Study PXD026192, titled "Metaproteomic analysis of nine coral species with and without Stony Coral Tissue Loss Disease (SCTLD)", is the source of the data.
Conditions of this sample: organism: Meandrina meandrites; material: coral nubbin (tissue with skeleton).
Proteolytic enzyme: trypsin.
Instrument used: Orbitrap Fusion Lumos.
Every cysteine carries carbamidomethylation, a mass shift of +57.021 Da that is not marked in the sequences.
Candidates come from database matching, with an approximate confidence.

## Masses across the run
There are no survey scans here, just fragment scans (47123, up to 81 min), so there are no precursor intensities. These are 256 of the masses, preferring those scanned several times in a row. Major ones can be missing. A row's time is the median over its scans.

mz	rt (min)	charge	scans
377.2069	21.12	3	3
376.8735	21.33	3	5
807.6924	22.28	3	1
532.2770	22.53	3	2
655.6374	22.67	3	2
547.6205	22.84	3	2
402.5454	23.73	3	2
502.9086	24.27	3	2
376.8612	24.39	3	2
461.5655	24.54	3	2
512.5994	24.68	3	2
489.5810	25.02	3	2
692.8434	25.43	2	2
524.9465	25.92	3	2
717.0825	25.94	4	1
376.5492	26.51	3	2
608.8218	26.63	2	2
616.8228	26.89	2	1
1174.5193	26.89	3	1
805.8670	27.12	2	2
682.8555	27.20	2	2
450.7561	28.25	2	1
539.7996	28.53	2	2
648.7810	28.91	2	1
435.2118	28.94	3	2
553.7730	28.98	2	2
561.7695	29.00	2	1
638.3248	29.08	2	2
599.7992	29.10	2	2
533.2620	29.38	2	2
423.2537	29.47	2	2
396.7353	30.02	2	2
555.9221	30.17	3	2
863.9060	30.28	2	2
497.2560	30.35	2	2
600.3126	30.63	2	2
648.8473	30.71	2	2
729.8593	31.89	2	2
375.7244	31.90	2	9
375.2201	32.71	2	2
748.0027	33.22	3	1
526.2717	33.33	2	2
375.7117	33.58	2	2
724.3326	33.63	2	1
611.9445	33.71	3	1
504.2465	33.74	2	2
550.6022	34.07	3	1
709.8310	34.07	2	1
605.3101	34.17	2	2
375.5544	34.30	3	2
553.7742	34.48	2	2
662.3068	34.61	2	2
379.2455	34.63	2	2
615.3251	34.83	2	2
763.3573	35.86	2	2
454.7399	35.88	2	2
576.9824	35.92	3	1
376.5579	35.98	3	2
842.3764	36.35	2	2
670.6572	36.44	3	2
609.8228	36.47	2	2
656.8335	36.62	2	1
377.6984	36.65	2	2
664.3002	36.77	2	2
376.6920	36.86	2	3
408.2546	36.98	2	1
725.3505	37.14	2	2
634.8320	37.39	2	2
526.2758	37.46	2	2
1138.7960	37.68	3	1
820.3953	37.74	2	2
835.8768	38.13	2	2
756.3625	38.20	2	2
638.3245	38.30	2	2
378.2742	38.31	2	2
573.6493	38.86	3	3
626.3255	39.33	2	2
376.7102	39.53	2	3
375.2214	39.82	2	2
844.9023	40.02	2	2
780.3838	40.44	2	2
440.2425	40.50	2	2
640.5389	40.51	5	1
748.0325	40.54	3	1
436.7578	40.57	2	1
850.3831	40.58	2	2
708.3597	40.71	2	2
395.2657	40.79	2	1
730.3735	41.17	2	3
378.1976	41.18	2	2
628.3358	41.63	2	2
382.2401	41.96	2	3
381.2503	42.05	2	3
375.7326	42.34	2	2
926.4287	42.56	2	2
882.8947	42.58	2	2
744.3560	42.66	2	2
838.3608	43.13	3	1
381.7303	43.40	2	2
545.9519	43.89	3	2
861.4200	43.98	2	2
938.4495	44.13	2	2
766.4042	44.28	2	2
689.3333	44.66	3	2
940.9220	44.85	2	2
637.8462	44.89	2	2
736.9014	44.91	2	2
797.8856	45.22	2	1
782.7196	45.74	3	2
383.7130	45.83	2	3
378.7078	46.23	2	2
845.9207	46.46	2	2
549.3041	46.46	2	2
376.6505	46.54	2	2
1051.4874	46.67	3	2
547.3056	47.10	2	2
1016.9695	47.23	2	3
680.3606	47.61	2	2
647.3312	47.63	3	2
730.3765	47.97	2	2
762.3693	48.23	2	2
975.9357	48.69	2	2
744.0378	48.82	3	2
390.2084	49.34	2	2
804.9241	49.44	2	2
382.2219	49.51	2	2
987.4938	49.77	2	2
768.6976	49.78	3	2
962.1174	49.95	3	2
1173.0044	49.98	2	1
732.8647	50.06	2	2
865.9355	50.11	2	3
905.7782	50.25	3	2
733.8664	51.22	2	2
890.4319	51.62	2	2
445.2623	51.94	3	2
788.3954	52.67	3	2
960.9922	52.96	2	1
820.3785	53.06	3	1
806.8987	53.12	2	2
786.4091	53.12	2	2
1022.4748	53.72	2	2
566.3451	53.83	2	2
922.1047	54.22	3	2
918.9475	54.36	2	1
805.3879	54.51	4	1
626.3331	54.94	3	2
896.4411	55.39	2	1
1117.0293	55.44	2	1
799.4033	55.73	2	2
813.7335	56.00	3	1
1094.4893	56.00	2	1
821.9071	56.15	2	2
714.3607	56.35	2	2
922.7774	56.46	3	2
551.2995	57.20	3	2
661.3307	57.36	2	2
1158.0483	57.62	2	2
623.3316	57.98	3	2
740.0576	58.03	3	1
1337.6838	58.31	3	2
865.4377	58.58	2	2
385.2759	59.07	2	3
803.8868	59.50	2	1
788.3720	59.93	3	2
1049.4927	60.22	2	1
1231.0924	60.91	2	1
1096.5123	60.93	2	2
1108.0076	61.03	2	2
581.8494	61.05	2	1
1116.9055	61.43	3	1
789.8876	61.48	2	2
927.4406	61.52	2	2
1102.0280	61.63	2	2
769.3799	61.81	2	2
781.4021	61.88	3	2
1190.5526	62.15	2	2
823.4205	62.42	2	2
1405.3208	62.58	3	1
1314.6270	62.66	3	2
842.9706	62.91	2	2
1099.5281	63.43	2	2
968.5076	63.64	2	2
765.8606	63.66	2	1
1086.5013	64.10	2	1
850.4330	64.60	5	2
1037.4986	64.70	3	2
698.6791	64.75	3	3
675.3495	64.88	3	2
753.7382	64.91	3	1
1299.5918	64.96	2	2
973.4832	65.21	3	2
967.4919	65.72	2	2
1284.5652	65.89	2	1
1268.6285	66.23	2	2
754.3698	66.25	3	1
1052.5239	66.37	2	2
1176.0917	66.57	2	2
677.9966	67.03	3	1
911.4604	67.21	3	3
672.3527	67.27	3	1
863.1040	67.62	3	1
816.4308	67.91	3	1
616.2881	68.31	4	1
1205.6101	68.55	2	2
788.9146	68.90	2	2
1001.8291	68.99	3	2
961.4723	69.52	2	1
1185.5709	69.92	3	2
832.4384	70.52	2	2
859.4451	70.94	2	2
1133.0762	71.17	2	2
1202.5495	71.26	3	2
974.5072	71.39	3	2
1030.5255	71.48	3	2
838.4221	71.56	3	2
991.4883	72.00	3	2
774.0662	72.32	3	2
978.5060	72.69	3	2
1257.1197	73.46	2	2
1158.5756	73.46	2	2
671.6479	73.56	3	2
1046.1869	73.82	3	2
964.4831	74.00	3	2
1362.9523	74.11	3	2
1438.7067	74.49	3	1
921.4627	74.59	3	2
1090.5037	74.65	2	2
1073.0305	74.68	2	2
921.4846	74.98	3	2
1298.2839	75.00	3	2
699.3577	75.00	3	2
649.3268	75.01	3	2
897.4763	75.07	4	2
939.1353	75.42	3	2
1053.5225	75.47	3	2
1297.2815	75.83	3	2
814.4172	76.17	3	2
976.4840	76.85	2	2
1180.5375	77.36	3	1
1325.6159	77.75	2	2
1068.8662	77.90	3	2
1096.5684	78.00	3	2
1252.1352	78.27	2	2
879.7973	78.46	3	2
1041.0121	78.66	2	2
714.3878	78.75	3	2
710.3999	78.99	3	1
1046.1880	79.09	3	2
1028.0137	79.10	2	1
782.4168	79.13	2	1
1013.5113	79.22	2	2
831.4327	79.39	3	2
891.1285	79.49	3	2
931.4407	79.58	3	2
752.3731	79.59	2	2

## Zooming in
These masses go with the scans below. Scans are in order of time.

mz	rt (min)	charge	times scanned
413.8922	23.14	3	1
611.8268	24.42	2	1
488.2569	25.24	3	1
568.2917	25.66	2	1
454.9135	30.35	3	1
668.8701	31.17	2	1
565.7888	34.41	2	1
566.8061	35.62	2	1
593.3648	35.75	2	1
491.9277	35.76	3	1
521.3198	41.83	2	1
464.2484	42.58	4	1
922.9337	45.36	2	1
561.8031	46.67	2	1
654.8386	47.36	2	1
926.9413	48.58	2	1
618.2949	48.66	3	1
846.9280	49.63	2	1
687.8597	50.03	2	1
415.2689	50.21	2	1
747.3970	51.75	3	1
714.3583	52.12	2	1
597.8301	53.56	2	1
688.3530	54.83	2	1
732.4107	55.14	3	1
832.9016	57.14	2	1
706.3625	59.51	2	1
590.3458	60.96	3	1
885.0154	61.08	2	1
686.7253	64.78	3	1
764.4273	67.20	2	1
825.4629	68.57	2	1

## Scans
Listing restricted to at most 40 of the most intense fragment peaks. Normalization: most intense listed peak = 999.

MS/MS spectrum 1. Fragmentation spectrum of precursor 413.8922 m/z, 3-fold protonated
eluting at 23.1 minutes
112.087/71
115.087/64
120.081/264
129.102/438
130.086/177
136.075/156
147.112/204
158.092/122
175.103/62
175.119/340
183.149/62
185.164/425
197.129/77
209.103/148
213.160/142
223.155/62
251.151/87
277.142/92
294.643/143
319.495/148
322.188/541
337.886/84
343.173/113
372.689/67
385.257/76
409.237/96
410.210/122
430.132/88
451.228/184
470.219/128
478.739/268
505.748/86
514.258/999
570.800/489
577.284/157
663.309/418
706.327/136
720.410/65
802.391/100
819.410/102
Candidate: VLAHRPDEFR, 99%
Peak annotations: 175.119 (y1), 322.188 (y2), 451.228 (y3), 663.309 (y5), 819.410 (y6), 410.210 (y6(2+)), 478.739 (y7(2+)), 319.495 (y7(3+)), 514.258 (y8(2+)), 343.173 (y8(3+)), 570.800 (y9(2+)), 213.160 (b2), 158.092 (y1-NH3), 802.391 (y6-NH3), 505.748 (y8-NH3(2+)), 185.164 (a2), 209.103 (internal AH), 112.087 (imm R-NH3), 120.081 (imm F)

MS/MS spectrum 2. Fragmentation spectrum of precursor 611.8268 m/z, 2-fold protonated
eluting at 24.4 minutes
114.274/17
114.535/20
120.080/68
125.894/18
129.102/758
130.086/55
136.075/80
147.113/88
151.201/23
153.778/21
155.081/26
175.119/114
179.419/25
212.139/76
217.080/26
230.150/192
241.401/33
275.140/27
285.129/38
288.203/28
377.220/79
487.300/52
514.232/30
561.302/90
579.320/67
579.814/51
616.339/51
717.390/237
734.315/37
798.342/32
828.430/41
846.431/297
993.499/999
Candidate: TKFETEQALR, 99%
Peak annotations: 175.119 (y1), 288.203 (y2), 487.300 (y4), 616.339 (y5), 717.390 (y6), 846.431 (y7), 993.499 (y8), 561.302 (y9(2+)), 230.150 (b2), 377.220 (b3), 212.139 (b2-H2O), 120.080 (imm F)

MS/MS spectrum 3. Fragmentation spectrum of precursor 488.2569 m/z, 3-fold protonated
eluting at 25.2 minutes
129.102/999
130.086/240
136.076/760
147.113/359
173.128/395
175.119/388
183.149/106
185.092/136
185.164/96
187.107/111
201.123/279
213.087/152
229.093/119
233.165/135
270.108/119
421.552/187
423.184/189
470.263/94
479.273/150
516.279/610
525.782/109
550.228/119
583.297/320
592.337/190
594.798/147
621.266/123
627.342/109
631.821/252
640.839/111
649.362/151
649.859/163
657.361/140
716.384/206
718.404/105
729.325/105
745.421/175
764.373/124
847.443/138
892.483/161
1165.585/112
Candidate: LSPDGTFTKPANSK, 99%
Peak annotations: 147.113 (y1), 516.279 (y5), 745.421 (y7), 892.483 (y8), 525.782 (y10(2+)), 1165.585 (y11), 583.297 (y11(2+)), 631.821 (y12(2+)), 421.552 (y12(3+)), 201.123 (b2), 129.102 (y1-H2O), 130.086 (y1-NH3), 627.342 (y6-NH3), 173.128 (a2), 270.108 (internal PDG)

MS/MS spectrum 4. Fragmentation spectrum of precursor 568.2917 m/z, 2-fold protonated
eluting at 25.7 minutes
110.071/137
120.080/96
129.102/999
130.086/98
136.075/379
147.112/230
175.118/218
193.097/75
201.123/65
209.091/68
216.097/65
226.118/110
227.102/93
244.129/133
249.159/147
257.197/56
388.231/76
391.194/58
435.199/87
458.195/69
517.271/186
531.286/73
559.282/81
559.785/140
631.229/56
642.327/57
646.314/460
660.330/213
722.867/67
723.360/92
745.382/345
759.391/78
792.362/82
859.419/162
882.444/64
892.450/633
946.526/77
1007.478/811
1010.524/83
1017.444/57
Candidate: KDFVEEVNR, 99%
Peak annotations: 175.118 (y1), 388.231 (y3), 517.271 (y4), 646.314 (y5), 745.382 (y6), 892.450 (y7), 1007.478 (y8), 244.129 (b2), 391.194 (b3), 226.118 (b2-H2O), 227.102 (b2-NH3), 559.282 (precursor-H2O(2+)), 120.080 (imm F)

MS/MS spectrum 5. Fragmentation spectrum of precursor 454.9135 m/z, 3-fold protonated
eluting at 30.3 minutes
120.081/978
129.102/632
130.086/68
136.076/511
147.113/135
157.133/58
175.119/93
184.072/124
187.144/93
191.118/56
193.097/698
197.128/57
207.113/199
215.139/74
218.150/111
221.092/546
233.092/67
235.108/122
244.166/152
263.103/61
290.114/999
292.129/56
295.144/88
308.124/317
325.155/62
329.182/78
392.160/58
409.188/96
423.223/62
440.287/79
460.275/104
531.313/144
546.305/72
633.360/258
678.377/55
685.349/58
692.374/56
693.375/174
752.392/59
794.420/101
Candidate: VKGEAEAFAIEAK, 90%
Peak annotations: 147.113 (y1), 218.150 (y2), 460.275 (y4), 531.313 (y5), 678.377 (y6), 685.349 (b7), 129.102 (y1-H2O), 130.086 (y1-NH3), 329.182 (y3-H2O), 120.081 (imm F)

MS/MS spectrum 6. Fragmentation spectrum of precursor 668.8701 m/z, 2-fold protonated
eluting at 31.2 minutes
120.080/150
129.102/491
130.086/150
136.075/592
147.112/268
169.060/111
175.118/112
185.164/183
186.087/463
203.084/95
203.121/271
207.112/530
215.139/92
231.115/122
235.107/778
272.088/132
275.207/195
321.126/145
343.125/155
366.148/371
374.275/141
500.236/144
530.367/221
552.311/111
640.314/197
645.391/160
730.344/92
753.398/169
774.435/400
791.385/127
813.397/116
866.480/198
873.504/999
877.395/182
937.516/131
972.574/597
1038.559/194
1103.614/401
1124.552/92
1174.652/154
Candidate: GQITALLGHNGAGK, 50%; alternatively GQITAILGHNGAGK, 50%
The I/L forms fit the peaks equally well.
Peak annotations, taking the likeliest candidate: 147.112 (y1), 640.314 (y7), 753.398 (y8), 866.480 (y9), 937.516 (y10), 1038.559 (y11), 186.087 (b2), 129.102 (y1-H2O), 130.086 (y1-NH3), 169.060 (b2-NH3), 366.148 (internal GHNG)

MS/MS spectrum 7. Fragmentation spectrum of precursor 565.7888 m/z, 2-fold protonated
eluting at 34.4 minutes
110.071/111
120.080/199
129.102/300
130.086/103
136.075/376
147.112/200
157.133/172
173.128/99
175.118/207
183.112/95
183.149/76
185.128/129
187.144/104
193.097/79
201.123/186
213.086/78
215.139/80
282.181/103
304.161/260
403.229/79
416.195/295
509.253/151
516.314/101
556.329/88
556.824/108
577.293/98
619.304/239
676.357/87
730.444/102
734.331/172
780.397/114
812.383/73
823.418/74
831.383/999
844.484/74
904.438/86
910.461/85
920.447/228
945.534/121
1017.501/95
Candidate: LSVPDTVDER, 99%
Peak annotations: 175.118 (y1), 304.161 (y2), 619.304 (y5), 734.331 (y6), 831.383 (y7), 416.195 (y7(2+)), 201.123 (b2), 183.112 (b2-H2O), 282.181 (b3-H2O), 173.128 (a2), 213.086 (internal PD)

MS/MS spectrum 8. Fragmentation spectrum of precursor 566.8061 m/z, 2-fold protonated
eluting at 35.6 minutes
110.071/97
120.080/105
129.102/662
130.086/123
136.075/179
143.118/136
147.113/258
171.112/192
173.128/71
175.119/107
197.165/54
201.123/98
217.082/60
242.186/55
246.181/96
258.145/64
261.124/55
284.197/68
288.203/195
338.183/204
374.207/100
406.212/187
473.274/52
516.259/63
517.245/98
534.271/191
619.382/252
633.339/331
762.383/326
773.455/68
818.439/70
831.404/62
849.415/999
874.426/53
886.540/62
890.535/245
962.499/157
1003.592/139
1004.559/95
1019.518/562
Candidate: LGLSEVQCVK, 99%
Peak annotations: 147.113 (y1), 246.181 (y2), 406.212 (y3), 534.271 (y4), 633.339 (y5), 762.383 (y6), 849.415 (y7), 962.499 (y8), 1019.518 (y9), 171.112 (b2), 284.197 (b3), 129.102 (y1-H2O), 130.086 (y1-NH3), 516.259 (y4-H2O), 517.245 (y4-NH3), 831.404 (y7-H2O), 143.118 (a2), 173.128 (internal LS-CO), 201.123 (internal LS), 217.082 (internal SE), 258.145 (internal GLS)

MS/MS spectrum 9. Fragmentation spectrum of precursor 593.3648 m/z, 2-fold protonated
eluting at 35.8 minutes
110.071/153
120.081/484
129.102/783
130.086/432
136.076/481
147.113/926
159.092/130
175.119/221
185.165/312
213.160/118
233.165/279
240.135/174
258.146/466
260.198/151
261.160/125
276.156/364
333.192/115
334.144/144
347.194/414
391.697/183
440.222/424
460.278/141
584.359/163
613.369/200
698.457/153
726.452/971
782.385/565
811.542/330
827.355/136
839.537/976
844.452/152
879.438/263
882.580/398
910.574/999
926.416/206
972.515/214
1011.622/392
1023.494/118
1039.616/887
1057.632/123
Candidate: IRELTLLAEK, 99%
Peak annotations: 147.113 (y1), 276.156 (y2), 347.194 (y3), 460.278 (y4), 613.369 (b5), 726.452 (b6), 839.537 (b7), 910.574 (b8), 1039.616 (b9), 129.102 (y1-H2O), 130.086 (y1-NH3), 258.146 (y2-H2O), 698.457 (a6), 811.542 (a7), 882.580 (a8), 1011.622 (a9), 584.359 (precursor-H2O(2+))

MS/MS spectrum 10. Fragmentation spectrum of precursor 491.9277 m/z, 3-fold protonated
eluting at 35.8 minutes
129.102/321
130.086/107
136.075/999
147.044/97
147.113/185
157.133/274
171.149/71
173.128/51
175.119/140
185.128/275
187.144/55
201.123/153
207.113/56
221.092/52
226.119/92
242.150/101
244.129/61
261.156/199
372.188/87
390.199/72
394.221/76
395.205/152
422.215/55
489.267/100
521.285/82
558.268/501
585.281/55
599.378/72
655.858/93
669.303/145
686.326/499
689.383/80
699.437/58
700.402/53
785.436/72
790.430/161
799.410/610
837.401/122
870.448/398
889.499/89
Candidate: YGLNHVTSLVENK, 99%
Peak annotations: 147.113 (y1), 261.156 (y2), 390.199 (y3), 489.267 (y4), 689.383 (y6), 790.430 (y7), 889.499 (y8), 655.858 (y12(2+)), 221.092 (b2), 585.281 (b5), 129.102 (y1-H2O), 130.086 (y1-NH3), 244.129 (y2-NH3), 372.188 (y3-H2O), 422.215 (internal GLNH), 136.075 (imm Y)

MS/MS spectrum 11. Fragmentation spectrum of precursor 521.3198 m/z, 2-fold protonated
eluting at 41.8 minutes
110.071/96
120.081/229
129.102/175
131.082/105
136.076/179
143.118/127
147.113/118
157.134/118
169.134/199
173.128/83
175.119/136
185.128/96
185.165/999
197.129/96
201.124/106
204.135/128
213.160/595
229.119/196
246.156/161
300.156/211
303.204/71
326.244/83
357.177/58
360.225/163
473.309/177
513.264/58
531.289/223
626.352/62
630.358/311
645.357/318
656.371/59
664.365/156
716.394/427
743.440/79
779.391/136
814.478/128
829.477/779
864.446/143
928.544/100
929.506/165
Candidate: IVLAGDLGVGK, 99%
Peak annotations: 147.113 (y1), 204.135 (y2), 303.204 (y3), 360.225 (y4), 473.309 (y5), 645.357 (y7), 716.394 (y8), 829.477 (y9), 928.544 (y10), 213.160 (b2), 326.244 (b3), 129.102 (y1-H2O), 185.165 (a2), 157.134 (internal LA-CO), 185.128 (internal LA), 201.124 (internal DL-CO), 229.119 (internal DL), 357.177 (internal LAGD)

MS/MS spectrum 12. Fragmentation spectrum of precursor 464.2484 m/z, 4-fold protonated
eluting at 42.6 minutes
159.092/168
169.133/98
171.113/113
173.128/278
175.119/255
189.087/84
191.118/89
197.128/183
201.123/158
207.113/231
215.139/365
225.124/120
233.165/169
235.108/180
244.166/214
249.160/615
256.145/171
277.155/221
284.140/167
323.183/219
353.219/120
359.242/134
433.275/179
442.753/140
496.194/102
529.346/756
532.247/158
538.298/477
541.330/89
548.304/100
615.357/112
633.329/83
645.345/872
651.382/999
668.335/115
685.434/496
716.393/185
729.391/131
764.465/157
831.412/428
Candidate: GLKLEFDTSFAPN(+0.98)TGKK, 90%
Peak annotations: 433.275 (y4), 548.304 (y5), 323.183 (y6(2+)), 716.393 (y7), 171.113 (b2), 541.330 (b5)

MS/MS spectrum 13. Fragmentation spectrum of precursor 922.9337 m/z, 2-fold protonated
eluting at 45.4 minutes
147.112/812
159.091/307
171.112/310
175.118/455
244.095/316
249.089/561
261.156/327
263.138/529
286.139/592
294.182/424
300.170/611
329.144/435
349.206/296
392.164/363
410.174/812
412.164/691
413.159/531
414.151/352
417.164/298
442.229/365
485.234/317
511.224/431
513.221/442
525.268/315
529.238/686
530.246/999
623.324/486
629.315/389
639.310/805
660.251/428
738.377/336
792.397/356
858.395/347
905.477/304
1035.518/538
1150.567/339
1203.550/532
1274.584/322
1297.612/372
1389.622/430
Candidate: VADGLDAGTCFVNTYNK, 99%
Peak annotations: 147.112 (y1), 261.156 (y2), 525.268 (y4), 639.310 (y5), 738.377 (y6), 1203.550 (y10), 1274.584 (y11), 1389.622 (y12), 171.112 (b2), 286.139 (b3), 244.095 (internal ADG)

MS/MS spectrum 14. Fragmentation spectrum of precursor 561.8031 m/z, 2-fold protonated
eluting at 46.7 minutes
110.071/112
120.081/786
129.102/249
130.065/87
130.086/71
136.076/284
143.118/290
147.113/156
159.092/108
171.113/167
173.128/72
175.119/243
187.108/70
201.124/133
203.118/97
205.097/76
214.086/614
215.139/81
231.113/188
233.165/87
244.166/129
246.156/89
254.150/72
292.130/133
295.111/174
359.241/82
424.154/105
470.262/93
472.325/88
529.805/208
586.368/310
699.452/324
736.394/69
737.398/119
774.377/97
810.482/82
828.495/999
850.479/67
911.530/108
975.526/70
Candidate: FM(+15.99)ELNLLAR, 99%
Peak annotations: 175.119 (y1), 246.156 (y2), 359.241 (y3), 472.325 (y4), 586.368 (y5), 699.452 (y6), 828.495 (y7), 975.526 (y8), 295.111 (b2), 424.154 (b3), 810.482 (y7-H2O), 911.530 (y8-CH4SO), 231.113 (b2-CH4SO), 529.805 (precursor-CH4SO(2+)), 470.262 (internal ELNL), 120.081 (imm F)

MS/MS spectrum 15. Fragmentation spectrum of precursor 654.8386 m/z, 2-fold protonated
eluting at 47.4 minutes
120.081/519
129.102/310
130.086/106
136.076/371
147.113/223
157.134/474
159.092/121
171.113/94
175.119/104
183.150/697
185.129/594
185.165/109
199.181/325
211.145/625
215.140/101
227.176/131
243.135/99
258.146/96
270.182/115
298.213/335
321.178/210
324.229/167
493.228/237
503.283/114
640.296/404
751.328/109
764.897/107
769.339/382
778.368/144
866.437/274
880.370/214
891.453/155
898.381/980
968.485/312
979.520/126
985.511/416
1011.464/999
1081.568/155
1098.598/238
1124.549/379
Candidate: unidentified

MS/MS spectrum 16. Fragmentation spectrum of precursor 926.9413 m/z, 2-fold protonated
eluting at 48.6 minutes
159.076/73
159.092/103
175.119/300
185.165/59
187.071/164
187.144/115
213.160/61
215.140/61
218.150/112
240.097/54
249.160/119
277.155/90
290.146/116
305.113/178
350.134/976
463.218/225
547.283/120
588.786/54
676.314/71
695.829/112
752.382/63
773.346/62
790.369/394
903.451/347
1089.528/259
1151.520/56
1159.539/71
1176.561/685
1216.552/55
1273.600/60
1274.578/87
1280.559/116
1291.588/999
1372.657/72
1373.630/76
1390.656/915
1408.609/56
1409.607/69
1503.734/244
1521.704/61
Candidate: DAYIVDSWINEKEDR, 99%
Peak annotations: 175.119 (y1), 290.146 (y2), 547.283 (y4), 790.369 (y6), 903.451 (y7), 1089.528 (y8), 1176.561 (y9), 588.786 (y9(2+)), 1291.588 (y10), 1390.656 (y11), 695.829 (y11(2+)), 1503.734 (y12), 752.382 (y12(2+)), 187.071 (b2), 350.134 (b3), 463.218 (b4), 773.346 (y6-NH3), 1372.657 (y11-H2O), 1373.630 (y11-NH3), 1159.539 (b10-H2O), 159.076 (a2), 185.165 (internal IV-CO), 213.160 (internal IV), 249.160 (internal YI-CO), 277.155 (internal YI), 159.092 (imm W)
Looks chimeric with: TLNDMRQEYEQLIAK (2+, m/z 926.47): 215.140 (b2), 218.150 (y2), 1151.520 (b9), 1280.559 (b10), 1408.609 (b11), 1521.704 (b12)

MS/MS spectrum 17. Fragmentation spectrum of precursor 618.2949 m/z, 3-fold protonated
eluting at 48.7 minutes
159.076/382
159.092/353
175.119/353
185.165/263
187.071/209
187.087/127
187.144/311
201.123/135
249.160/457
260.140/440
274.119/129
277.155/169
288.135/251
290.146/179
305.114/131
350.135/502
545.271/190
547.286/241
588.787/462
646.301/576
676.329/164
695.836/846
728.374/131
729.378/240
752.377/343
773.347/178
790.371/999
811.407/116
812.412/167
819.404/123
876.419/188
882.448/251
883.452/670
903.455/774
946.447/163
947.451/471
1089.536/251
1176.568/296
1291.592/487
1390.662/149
The same neutral mass as scan 16, in a different charge state and at about the same time. Shared peaks include scan 16's y7, y8, y9, y9(2+), y10, y11, y11(2+) and y12(2+).
Candidate: DAYIVDSWINEKEDR, 99%
Peak annotations: 175.119 (y1), 290.146 (y2), 547.286 (y4), 676.329 (y5), 790.371 (y6), 903.455 (y7), 1089.536 (y8), 545.271 (y8(2+)), 1176.568 (y9), 588.787 (y9(2+)), 1291.592 (y10), 646.301 (y10(2+)), 1390.662 (y11), 695.836 (y11(2+)), 752.377 (y12(2+)), 187.071 (b2), 350.135 (b3), 773.347 (y6-NH3), 159.076 (a2), 249.160 (internal YI-CO), 274.119 (internal SW), 277.155 (internal YI), 159.092 (imm W)

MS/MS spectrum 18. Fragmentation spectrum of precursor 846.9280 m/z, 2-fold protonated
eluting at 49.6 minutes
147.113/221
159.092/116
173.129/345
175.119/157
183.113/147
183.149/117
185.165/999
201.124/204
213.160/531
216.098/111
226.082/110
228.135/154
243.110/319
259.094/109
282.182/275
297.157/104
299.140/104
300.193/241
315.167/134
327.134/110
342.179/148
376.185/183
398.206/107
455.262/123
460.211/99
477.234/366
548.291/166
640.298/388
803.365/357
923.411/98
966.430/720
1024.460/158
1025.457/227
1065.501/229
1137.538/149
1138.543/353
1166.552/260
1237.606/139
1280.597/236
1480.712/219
Candidate: LVSLNTVYYYTNDK, 99%
Peak annotations: 147.113 (y1), 376.185 (y3), 477.234 (y4), 640.298 (y5), 803.365 (y6), 966.430 (y7), 1065.501 (y8), 1166.552 (y9), 1280.597 (y10), 1480.712 (y12), 213.160 (b2), 300.193 (b3), 460.211 (y4-NH3), 282.182 (b3-H2O), 185.165 (a2), 173.129 (internal SL-CO), 183.113 (internal SL-H2O), 201.124 (internal SL), 216.098 (internal NT), 228.135 (internal LN), 297.157 (internal SLN-H2O), 299.140 (internal YY-CO), 315.167 (internal SLN), 327.134 (internal YY)

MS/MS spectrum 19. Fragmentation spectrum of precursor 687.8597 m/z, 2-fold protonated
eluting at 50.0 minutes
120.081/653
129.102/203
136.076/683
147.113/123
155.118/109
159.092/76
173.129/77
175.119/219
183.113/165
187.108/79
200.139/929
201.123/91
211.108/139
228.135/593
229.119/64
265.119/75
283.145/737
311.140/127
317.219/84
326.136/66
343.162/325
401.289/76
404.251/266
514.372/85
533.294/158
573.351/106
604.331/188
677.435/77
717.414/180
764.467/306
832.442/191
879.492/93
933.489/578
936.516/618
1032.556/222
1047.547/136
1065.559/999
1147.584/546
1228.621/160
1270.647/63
Candidate: DLNVTDLAESGLK, 99%
Peak annotations: 147.113 (y1), 317.219 (y3), 404.251 (y4), 533.294 (y5), 604.331 (y6), 717.414 (y7), 832.442 (y8), 933.489 (y9), 1032.556 (y10), 229.119 (b2), 343.162 (b3), 129.102 (y1-H2O), 211.108 (b2-H2O), 326.136 (b3-NH3), 201.123 (a2)

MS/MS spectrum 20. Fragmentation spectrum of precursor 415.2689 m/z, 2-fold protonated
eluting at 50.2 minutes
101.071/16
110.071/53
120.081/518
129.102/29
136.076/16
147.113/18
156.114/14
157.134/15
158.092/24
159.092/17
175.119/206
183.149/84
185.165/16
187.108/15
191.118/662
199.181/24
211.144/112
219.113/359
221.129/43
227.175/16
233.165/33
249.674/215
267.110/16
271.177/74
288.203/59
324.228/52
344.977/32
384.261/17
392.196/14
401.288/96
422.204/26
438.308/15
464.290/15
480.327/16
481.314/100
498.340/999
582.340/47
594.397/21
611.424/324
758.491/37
Candidate: AFLPLLR, 99%
Peak annotations: 175.119 (y1), 288.203 (y2), 401.288 (y3), 498.340 (y4), 249.674 (y4(2+)), 611.424 (y5), 758.491 (y6), 219.113 (b2), 158.092 (y1-NH3), 271.177 (y2-NH3), 384.261 (y3-NH3), 480.327 (y4-H2O), 481.314 (y4-NH3), 594.397 (y5-NH3), 191.118 (a2), 183.149 (internal LP-CO), 199.181 (internal LL-CO), 211.144 (internal LP), 227.175 (internal LL), 324.228 (internal LPL), 120.081 (imm F)

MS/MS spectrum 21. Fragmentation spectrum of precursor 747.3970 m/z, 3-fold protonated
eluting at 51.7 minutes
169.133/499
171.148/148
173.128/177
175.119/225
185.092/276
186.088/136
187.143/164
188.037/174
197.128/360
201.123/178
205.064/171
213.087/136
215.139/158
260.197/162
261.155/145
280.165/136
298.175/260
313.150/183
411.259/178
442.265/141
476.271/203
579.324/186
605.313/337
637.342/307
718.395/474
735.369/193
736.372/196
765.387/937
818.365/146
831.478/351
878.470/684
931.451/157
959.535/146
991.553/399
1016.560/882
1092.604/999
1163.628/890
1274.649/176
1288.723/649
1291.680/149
Candidate: AISALEYGM(+15.99)PVTLIGESVFAR, 90%
Peak annotations: 175.119 (y1), 579.324 (y5), 765.387 (y7), 878.470 (y8), 991.553 (y9), 1092.604 (y10), 1288.723 (y12), 280.165 (internal PVT-H2O), 298.175 (internal PVT), 411.259 (internal PVTL)

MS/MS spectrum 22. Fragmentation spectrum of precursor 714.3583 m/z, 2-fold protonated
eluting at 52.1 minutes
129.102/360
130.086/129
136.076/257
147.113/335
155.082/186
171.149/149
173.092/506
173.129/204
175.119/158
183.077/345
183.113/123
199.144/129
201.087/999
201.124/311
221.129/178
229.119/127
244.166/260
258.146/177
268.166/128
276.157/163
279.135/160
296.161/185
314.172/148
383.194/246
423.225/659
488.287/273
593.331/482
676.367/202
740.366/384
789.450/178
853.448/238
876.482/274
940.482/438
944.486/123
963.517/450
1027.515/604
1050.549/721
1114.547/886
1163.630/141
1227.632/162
Candidate: EALSSSLM(+15.99)GIFEK, 99%
Peak annotations: 147.113 (y1), 276.157 (y2), 423.225 (y3), 593.331 (y5), 740.366 (y6), 853.448 (y7), 940.482 (y8), 1027.515 (y9), 1114.547 (y10), 1227.632 (y11), 201.087 (b2), 314.172 (b3), 129.102 (y1-H2O), 130.086 (y1-NH3), 258.146 (y2-H2O), 676.367 (y6-CH4SO), 789.450 (y7-CH4SO), 876.482 (y8-CH4SO), 963.517 (y9-CH4SO), 1050.549 (y10-CH4SO), 1163.630 (y11-CH4SO), 183.077 (b2-H2O), 296.161 (b3-H2O), 383.194 (b4-H2O), 173.092 (a2), 173.129 (internal LS-CO), 183.113 (internal LS-H2O), 201.124 (internal LS)

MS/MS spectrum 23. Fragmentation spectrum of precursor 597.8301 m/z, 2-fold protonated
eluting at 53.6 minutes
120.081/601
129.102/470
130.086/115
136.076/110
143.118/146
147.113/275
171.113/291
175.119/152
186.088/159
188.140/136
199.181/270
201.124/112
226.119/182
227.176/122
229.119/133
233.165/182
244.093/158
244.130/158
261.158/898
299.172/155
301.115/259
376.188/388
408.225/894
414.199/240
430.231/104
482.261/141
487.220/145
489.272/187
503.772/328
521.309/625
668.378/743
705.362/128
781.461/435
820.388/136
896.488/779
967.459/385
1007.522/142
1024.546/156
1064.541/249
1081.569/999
Candidate: LGQDLFLFNK, 99%
Peak annotations: 147.113 (y1), 261.158 (y2), 408.225 (y3), 521.309 (y4), 668.378 (y5), 781.461 (y6), 896.488 (y7), 1024.546 (y8), 1081.569 (y9), 171.113 (b2), 299.172 (b3), 414.199 (b4), 129.102 (y1-H2O), 130.086 (y1-NH3), 244.130 (y2-NH3), 1007.522 (y8-NH3), 503.772 (y8-H2O(2+)), 1064.541 (y9-NH3), 143.118 (a2), 186.088 (internal GQ), 201.124 (internal DL-CO), 229.119 (internal DL), 244.093 (internal QD), 301.115 (internal GQD), 376.188 (internal DLF), 489.272 (internal DLFL), 120.081 (imm F)

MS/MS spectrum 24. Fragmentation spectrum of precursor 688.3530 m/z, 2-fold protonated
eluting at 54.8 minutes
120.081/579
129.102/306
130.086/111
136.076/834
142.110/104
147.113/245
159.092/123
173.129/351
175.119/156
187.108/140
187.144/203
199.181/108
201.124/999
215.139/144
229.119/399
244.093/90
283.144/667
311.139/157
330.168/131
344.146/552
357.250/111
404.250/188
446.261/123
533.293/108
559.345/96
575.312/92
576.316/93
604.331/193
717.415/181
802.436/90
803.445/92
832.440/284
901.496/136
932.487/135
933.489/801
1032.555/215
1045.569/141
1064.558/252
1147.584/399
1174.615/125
Against scan 19, the neutral mass is about 0.99 Da heavier. Recurring here: that scan's y1, y4, y5, y6, y7, y8, y9 and y10. Shifted by that mass: that scan's b3 to 344.146.
Candidate: DLN(+0.98)VTDLAESGLK, 99%
Peak annotations: 147.113 (y1), 404.250 (y4), 533.293 (y5), 604.331 (y6), 717.415 (y7), 832.440 (y8), 933.489 (y9), 1032.555 (y10), 1147.584 (y11), 229.119 (b2), 344.146 (b3), 129.102 (y1-H2O), 130.086 (y1-NH3), 201.124 (a2), 330.168 (internal TDL)

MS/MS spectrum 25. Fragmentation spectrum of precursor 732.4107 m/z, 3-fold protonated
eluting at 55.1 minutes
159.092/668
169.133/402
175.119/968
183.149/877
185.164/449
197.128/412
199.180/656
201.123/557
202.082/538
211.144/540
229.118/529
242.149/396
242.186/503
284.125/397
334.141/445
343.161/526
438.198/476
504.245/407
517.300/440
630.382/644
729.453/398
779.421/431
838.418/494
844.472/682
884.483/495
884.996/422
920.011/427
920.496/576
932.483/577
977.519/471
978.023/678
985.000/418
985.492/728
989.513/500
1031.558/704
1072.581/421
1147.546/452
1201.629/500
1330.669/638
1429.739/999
Candidate: unknown

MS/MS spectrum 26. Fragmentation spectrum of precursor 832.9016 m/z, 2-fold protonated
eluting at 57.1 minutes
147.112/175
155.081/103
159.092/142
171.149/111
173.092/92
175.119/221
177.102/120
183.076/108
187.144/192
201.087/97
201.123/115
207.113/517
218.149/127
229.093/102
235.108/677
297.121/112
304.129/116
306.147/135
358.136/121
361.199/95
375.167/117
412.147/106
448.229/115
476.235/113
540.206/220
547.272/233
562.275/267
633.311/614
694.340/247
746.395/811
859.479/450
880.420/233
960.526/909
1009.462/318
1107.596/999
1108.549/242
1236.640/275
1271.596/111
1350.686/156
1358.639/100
Candidate: EANNEFTILANSWR, 90%
Peak annotations: 175.119 (y1), 361.199 (y2), 448.229 (y3), 562.275 (y4), 633.311 (y5), 746.395 (y6), 859.479 (y7), 960.526 (y8), 1107.596 (y9), 1236.640 (y10), 1350.686 (y11), 201.087 (b2), 183.076 (b2-H2O), 297.121 (b3-H2O), 412.147 (b4-NH3), 540.206 (b5-H2O), 173.092 (a2), 229.093 (internal NN), 358.136 (internal NNE), 159.092 (imm W)

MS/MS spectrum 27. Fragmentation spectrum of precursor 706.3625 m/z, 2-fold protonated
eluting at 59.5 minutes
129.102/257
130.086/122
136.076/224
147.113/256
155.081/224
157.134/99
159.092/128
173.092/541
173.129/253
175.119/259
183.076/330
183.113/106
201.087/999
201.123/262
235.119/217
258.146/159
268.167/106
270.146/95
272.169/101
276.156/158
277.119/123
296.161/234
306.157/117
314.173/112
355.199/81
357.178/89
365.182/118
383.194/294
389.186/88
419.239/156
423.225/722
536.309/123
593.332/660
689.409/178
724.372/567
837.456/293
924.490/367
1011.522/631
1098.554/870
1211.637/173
Relative to scan 22, the neutral mass is about 15.99 Da lighter. The peaks in common include scan 22's b2, b3, y1, y2, y3 and y5. Moved by the same mass: scan 22's y6 to 724.372, y7 to 837.456, y8 to 924.490, y9 to 1011.522, y10 to 1098.554.
Candidate: EALSSSLMGIFEK, 99%
Peak annotations: 147.113 (y1), 276.156 (y2), 423.225 (y3), 536.309 (y4), 593.332 (y5), 724.372 (y6), 837.456 (y7), 924.490 (y8), 1011.522 (y9), 1098.554 (y10), 1211.637 (y11), 201.087 (b2), 314.173 (b3), 129.102 (y1-H2O), 130.086 (y1-NH3), 258.146 (y2-H2O), 183.076 (b2-H2O), 296.161 (b3-H2O), 383.194 (b4-H2O), 173.092 (a2), 173.129 (internal LS-CO), 183.113 (internal LS-H2O), 201.123 (internal LS), 277.119 (internal FE), 389.186 (internal SLMG)

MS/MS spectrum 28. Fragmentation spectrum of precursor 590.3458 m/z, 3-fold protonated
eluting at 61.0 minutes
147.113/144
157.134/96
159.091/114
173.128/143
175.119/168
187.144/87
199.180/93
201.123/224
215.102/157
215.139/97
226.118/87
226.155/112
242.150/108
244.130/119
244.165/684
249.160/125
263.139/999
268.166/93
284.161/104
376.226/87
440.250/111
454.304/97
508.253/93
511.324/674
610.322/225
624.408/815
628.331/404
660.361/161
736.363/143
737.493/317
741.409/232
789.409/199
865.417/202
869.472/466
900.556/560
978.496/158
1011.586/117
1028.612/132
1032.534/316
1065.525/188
Candidate: KDPVSTLQYLLGPLPK, 99%
Peak annotations: 147.113 (y1), 244.165 (y2), 454.304 (y4), 511.324 (y5), 624.408 (y6), 737.493 (y7), 900.556 (y8), 1028.612 (y9), 244.130 (b2), 440.250 (b4), 628.331 (b6), 741.409 (b7), 869.472 (b8), 1032.534 (b9), 226.155 (y2-H2O), 1011.586 (y9-NH3), 226.118 (b2-H2O), 610.322 (b6-H2O), 508.253 (b9-NH3(2+)), 187.144 (internal TL-CO), 215.139 (internal TL), 242.150 (internal LQ), 268.166 (internal LGP), 284.161 (internal PVS)

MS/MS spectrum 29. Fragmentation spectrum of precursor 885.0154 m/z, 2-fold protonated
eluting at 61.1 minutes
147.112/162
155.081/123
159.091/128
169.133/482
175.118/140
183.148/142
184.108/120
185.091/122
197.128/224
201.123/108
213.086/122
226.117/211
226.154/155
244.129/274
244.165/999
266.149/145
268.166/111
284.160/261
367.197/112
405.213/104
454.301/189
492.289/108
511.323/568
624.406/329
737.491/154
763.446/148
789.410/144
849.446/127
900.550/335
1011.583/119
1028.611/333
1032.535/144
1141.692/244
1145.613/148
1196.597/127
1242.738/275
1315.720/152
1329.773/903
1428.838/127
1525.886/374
The same neutral mass as scan 28, in a different charge state and at about the same time. Recurring here: scan 28's y1, y2, y4, y5, y6, y7, y8 and y9.
Candidate: KDPVSTLQYLLGPLPK, 99%
Peak annotations: 147.112 (y1), 244.165 (y2), 454.301 (y4), 511.323 (y5), 624.406 (y6), 737.491 (y7), 900.550 (y8), 1028.611 (y9), 1141.692 (y10), 1242.738 (y11), 1329.773 (y12), 1428.838 (y13), 244.129 (b2), 1032.535 (b9), 1145.613 (b10), 1315.720 (b12), 226.154 (y2-H2O), 1011.583 (y9-NH3), 226.117 (b2-H2O), 155.081 (internal GP), 169.133 (internal PV-CO), 185.091 (internal DP-CO), 197.128 (internal PV), 213.086 (internal DP), 266.149 (internal PVS-H2O), 268.166 (internal LGP), 284.160 (internal PVS), 405.213 (internal LQY)

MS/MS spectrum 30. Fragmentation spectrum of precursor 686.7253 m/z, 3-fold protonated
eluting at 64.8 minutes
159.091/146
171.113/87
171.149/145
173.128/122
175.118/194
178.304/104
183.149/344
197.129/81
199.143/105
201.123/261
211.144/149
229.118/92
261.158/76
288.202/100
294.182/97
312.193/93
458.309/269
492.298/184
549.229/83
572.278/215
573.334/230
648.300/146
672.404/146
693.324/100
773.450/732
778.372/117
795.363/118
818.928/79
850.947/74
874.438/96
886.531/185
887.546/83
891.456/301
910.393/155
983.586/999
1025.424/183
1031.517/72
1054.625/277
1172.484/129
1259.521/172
Candidate: VVSQYSNLLAPITVDAVLR, 99%
Peak annotations: 175.118 (y1), 288.202 (y2), 458.309 (y4), 573.334 (y5), 672.404 (y6), 773.450 (y7), 886.531 (y8), 983.586 (y9), 492.298 (y9(2+)), 1054.625 (y10), 199.143 (b2), 778.372 (b7), 891.456 (b8), 171.149 (a2), 171.113 (internal AV), 173.128 (internal TV-CO), 183.149 (internal PI-CO), 201.123 (internal TV), 211.144 (internal PI), 294.182 (internal PIT-H2O), 312.193 (internal PIT)

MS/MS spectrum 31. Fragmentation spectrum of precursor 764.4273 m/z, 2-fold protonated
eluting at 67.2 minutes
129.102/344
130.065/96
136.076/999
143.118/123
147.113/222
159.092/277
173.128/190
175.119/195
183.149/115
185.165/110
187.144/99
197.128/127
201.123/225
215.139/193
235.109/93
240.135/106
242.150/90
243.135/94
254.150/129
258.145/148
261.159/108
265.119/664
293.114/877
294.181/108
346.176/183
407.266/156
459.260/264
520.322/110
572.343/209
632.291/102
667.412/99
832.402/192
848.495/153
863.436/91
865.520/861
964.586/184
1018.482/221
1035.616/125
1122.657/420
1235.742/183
Candidate: YEISAVPTFLLFK, 99%
Peak annotations: 147.113 (y1), 294.181 (y2), 407.266 (y3), 667.412 (y5), 865.520 (y7), 964.586 (y8), 1035.616 (y9), 1122.657 (y10), 1235.742 (y11), 293.114 (b2), 129.102 (y1-H2O), 848.495 (y7-NH3), 265.119 (a2), 173.128 (internal IS-CO), 197.128 (internal VP), 201.123 (internal IS), 215.139 (internal EI-CO), 240.135 (internal SAV-H2O), 243.135 (internal EI), 258.145 (internal SAV), 261.159 (internal FL), 346.176 (internal PTF), 459.260 (internal PTFL), 572.343 (internal PTFLL), 136.076 (imm Y)

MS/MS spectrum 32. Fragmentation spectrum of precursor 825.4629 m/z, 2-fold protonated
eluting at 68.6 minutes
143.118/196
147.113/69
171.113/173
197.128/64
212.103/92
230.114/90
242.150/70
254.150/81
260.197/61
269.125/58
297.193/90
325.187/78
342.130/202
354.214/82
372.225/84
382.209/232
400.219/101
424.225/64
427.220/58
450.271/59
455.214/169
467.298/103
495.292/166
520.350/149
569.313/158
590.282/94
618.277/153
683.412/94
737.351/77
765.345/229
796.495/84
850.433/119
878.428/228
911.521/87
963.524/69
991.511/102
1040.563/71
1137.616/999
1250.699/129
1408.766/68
Candidate: unidentified

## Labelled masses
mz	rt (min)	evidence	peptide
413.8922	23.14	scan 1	VLAHRPDEFR
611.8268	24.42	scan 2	TKFETEQALR
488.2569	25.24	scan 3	LSPDGTFTKPANSK
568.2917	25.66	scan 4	KDFVEEVNR
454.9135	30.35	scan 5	VKGEAEAFAIEAK
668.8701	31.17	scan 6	GQITALLGHNGAGK (I or L uncertain)
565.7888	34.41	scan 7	LSVPDTVDER
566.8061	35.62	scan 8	LGLSEVQCVK
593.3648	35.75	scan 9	IRELTLLAEK
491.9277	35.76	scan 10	YGLNHVTSLVENK
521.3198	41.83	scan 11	IVLAGDLGVGK
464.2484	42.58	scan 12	GLKLEFDTSFAPN(+0.98)TGKK
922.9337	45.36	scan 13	VADGLDAGTCFVNTYNK
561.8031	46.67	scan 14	FM(+15.99)ELNLLAR
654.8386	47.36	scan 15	unknown
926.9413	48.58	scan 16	DAYIVDSWINEKEDR
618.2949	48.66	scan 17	DAYIVDSWINEKEDR
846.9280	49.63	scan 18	LVSLNTVYYYTNDK
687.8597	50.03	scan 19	DLNVTDLAESGLK
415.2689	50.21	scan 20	AFLPLLR
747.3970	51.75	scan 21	AISALEYGM(+15.99)PVTLIGESVFAR
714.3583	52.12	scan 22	EALSSSLM(+15.99)GIFEK
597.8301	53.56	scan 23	LGQDLFLFNK
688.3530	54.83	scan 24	DLN(+0.98)VTDLAESGLK
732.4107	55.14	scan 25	unknown
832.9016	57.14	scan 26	EANNEFTILANSWR
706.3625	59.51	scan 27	EALSSSLMGIFEK
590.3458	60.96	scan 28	KDPVSTLQYLLGPLPK
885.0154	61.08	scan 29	KDPVSTLQYLLGPLPK
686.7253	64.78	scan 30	VVSQYSNLLAPITVDAVLR
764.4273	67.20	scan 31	YEISAVPTFLLFK
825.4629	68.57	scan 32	unknown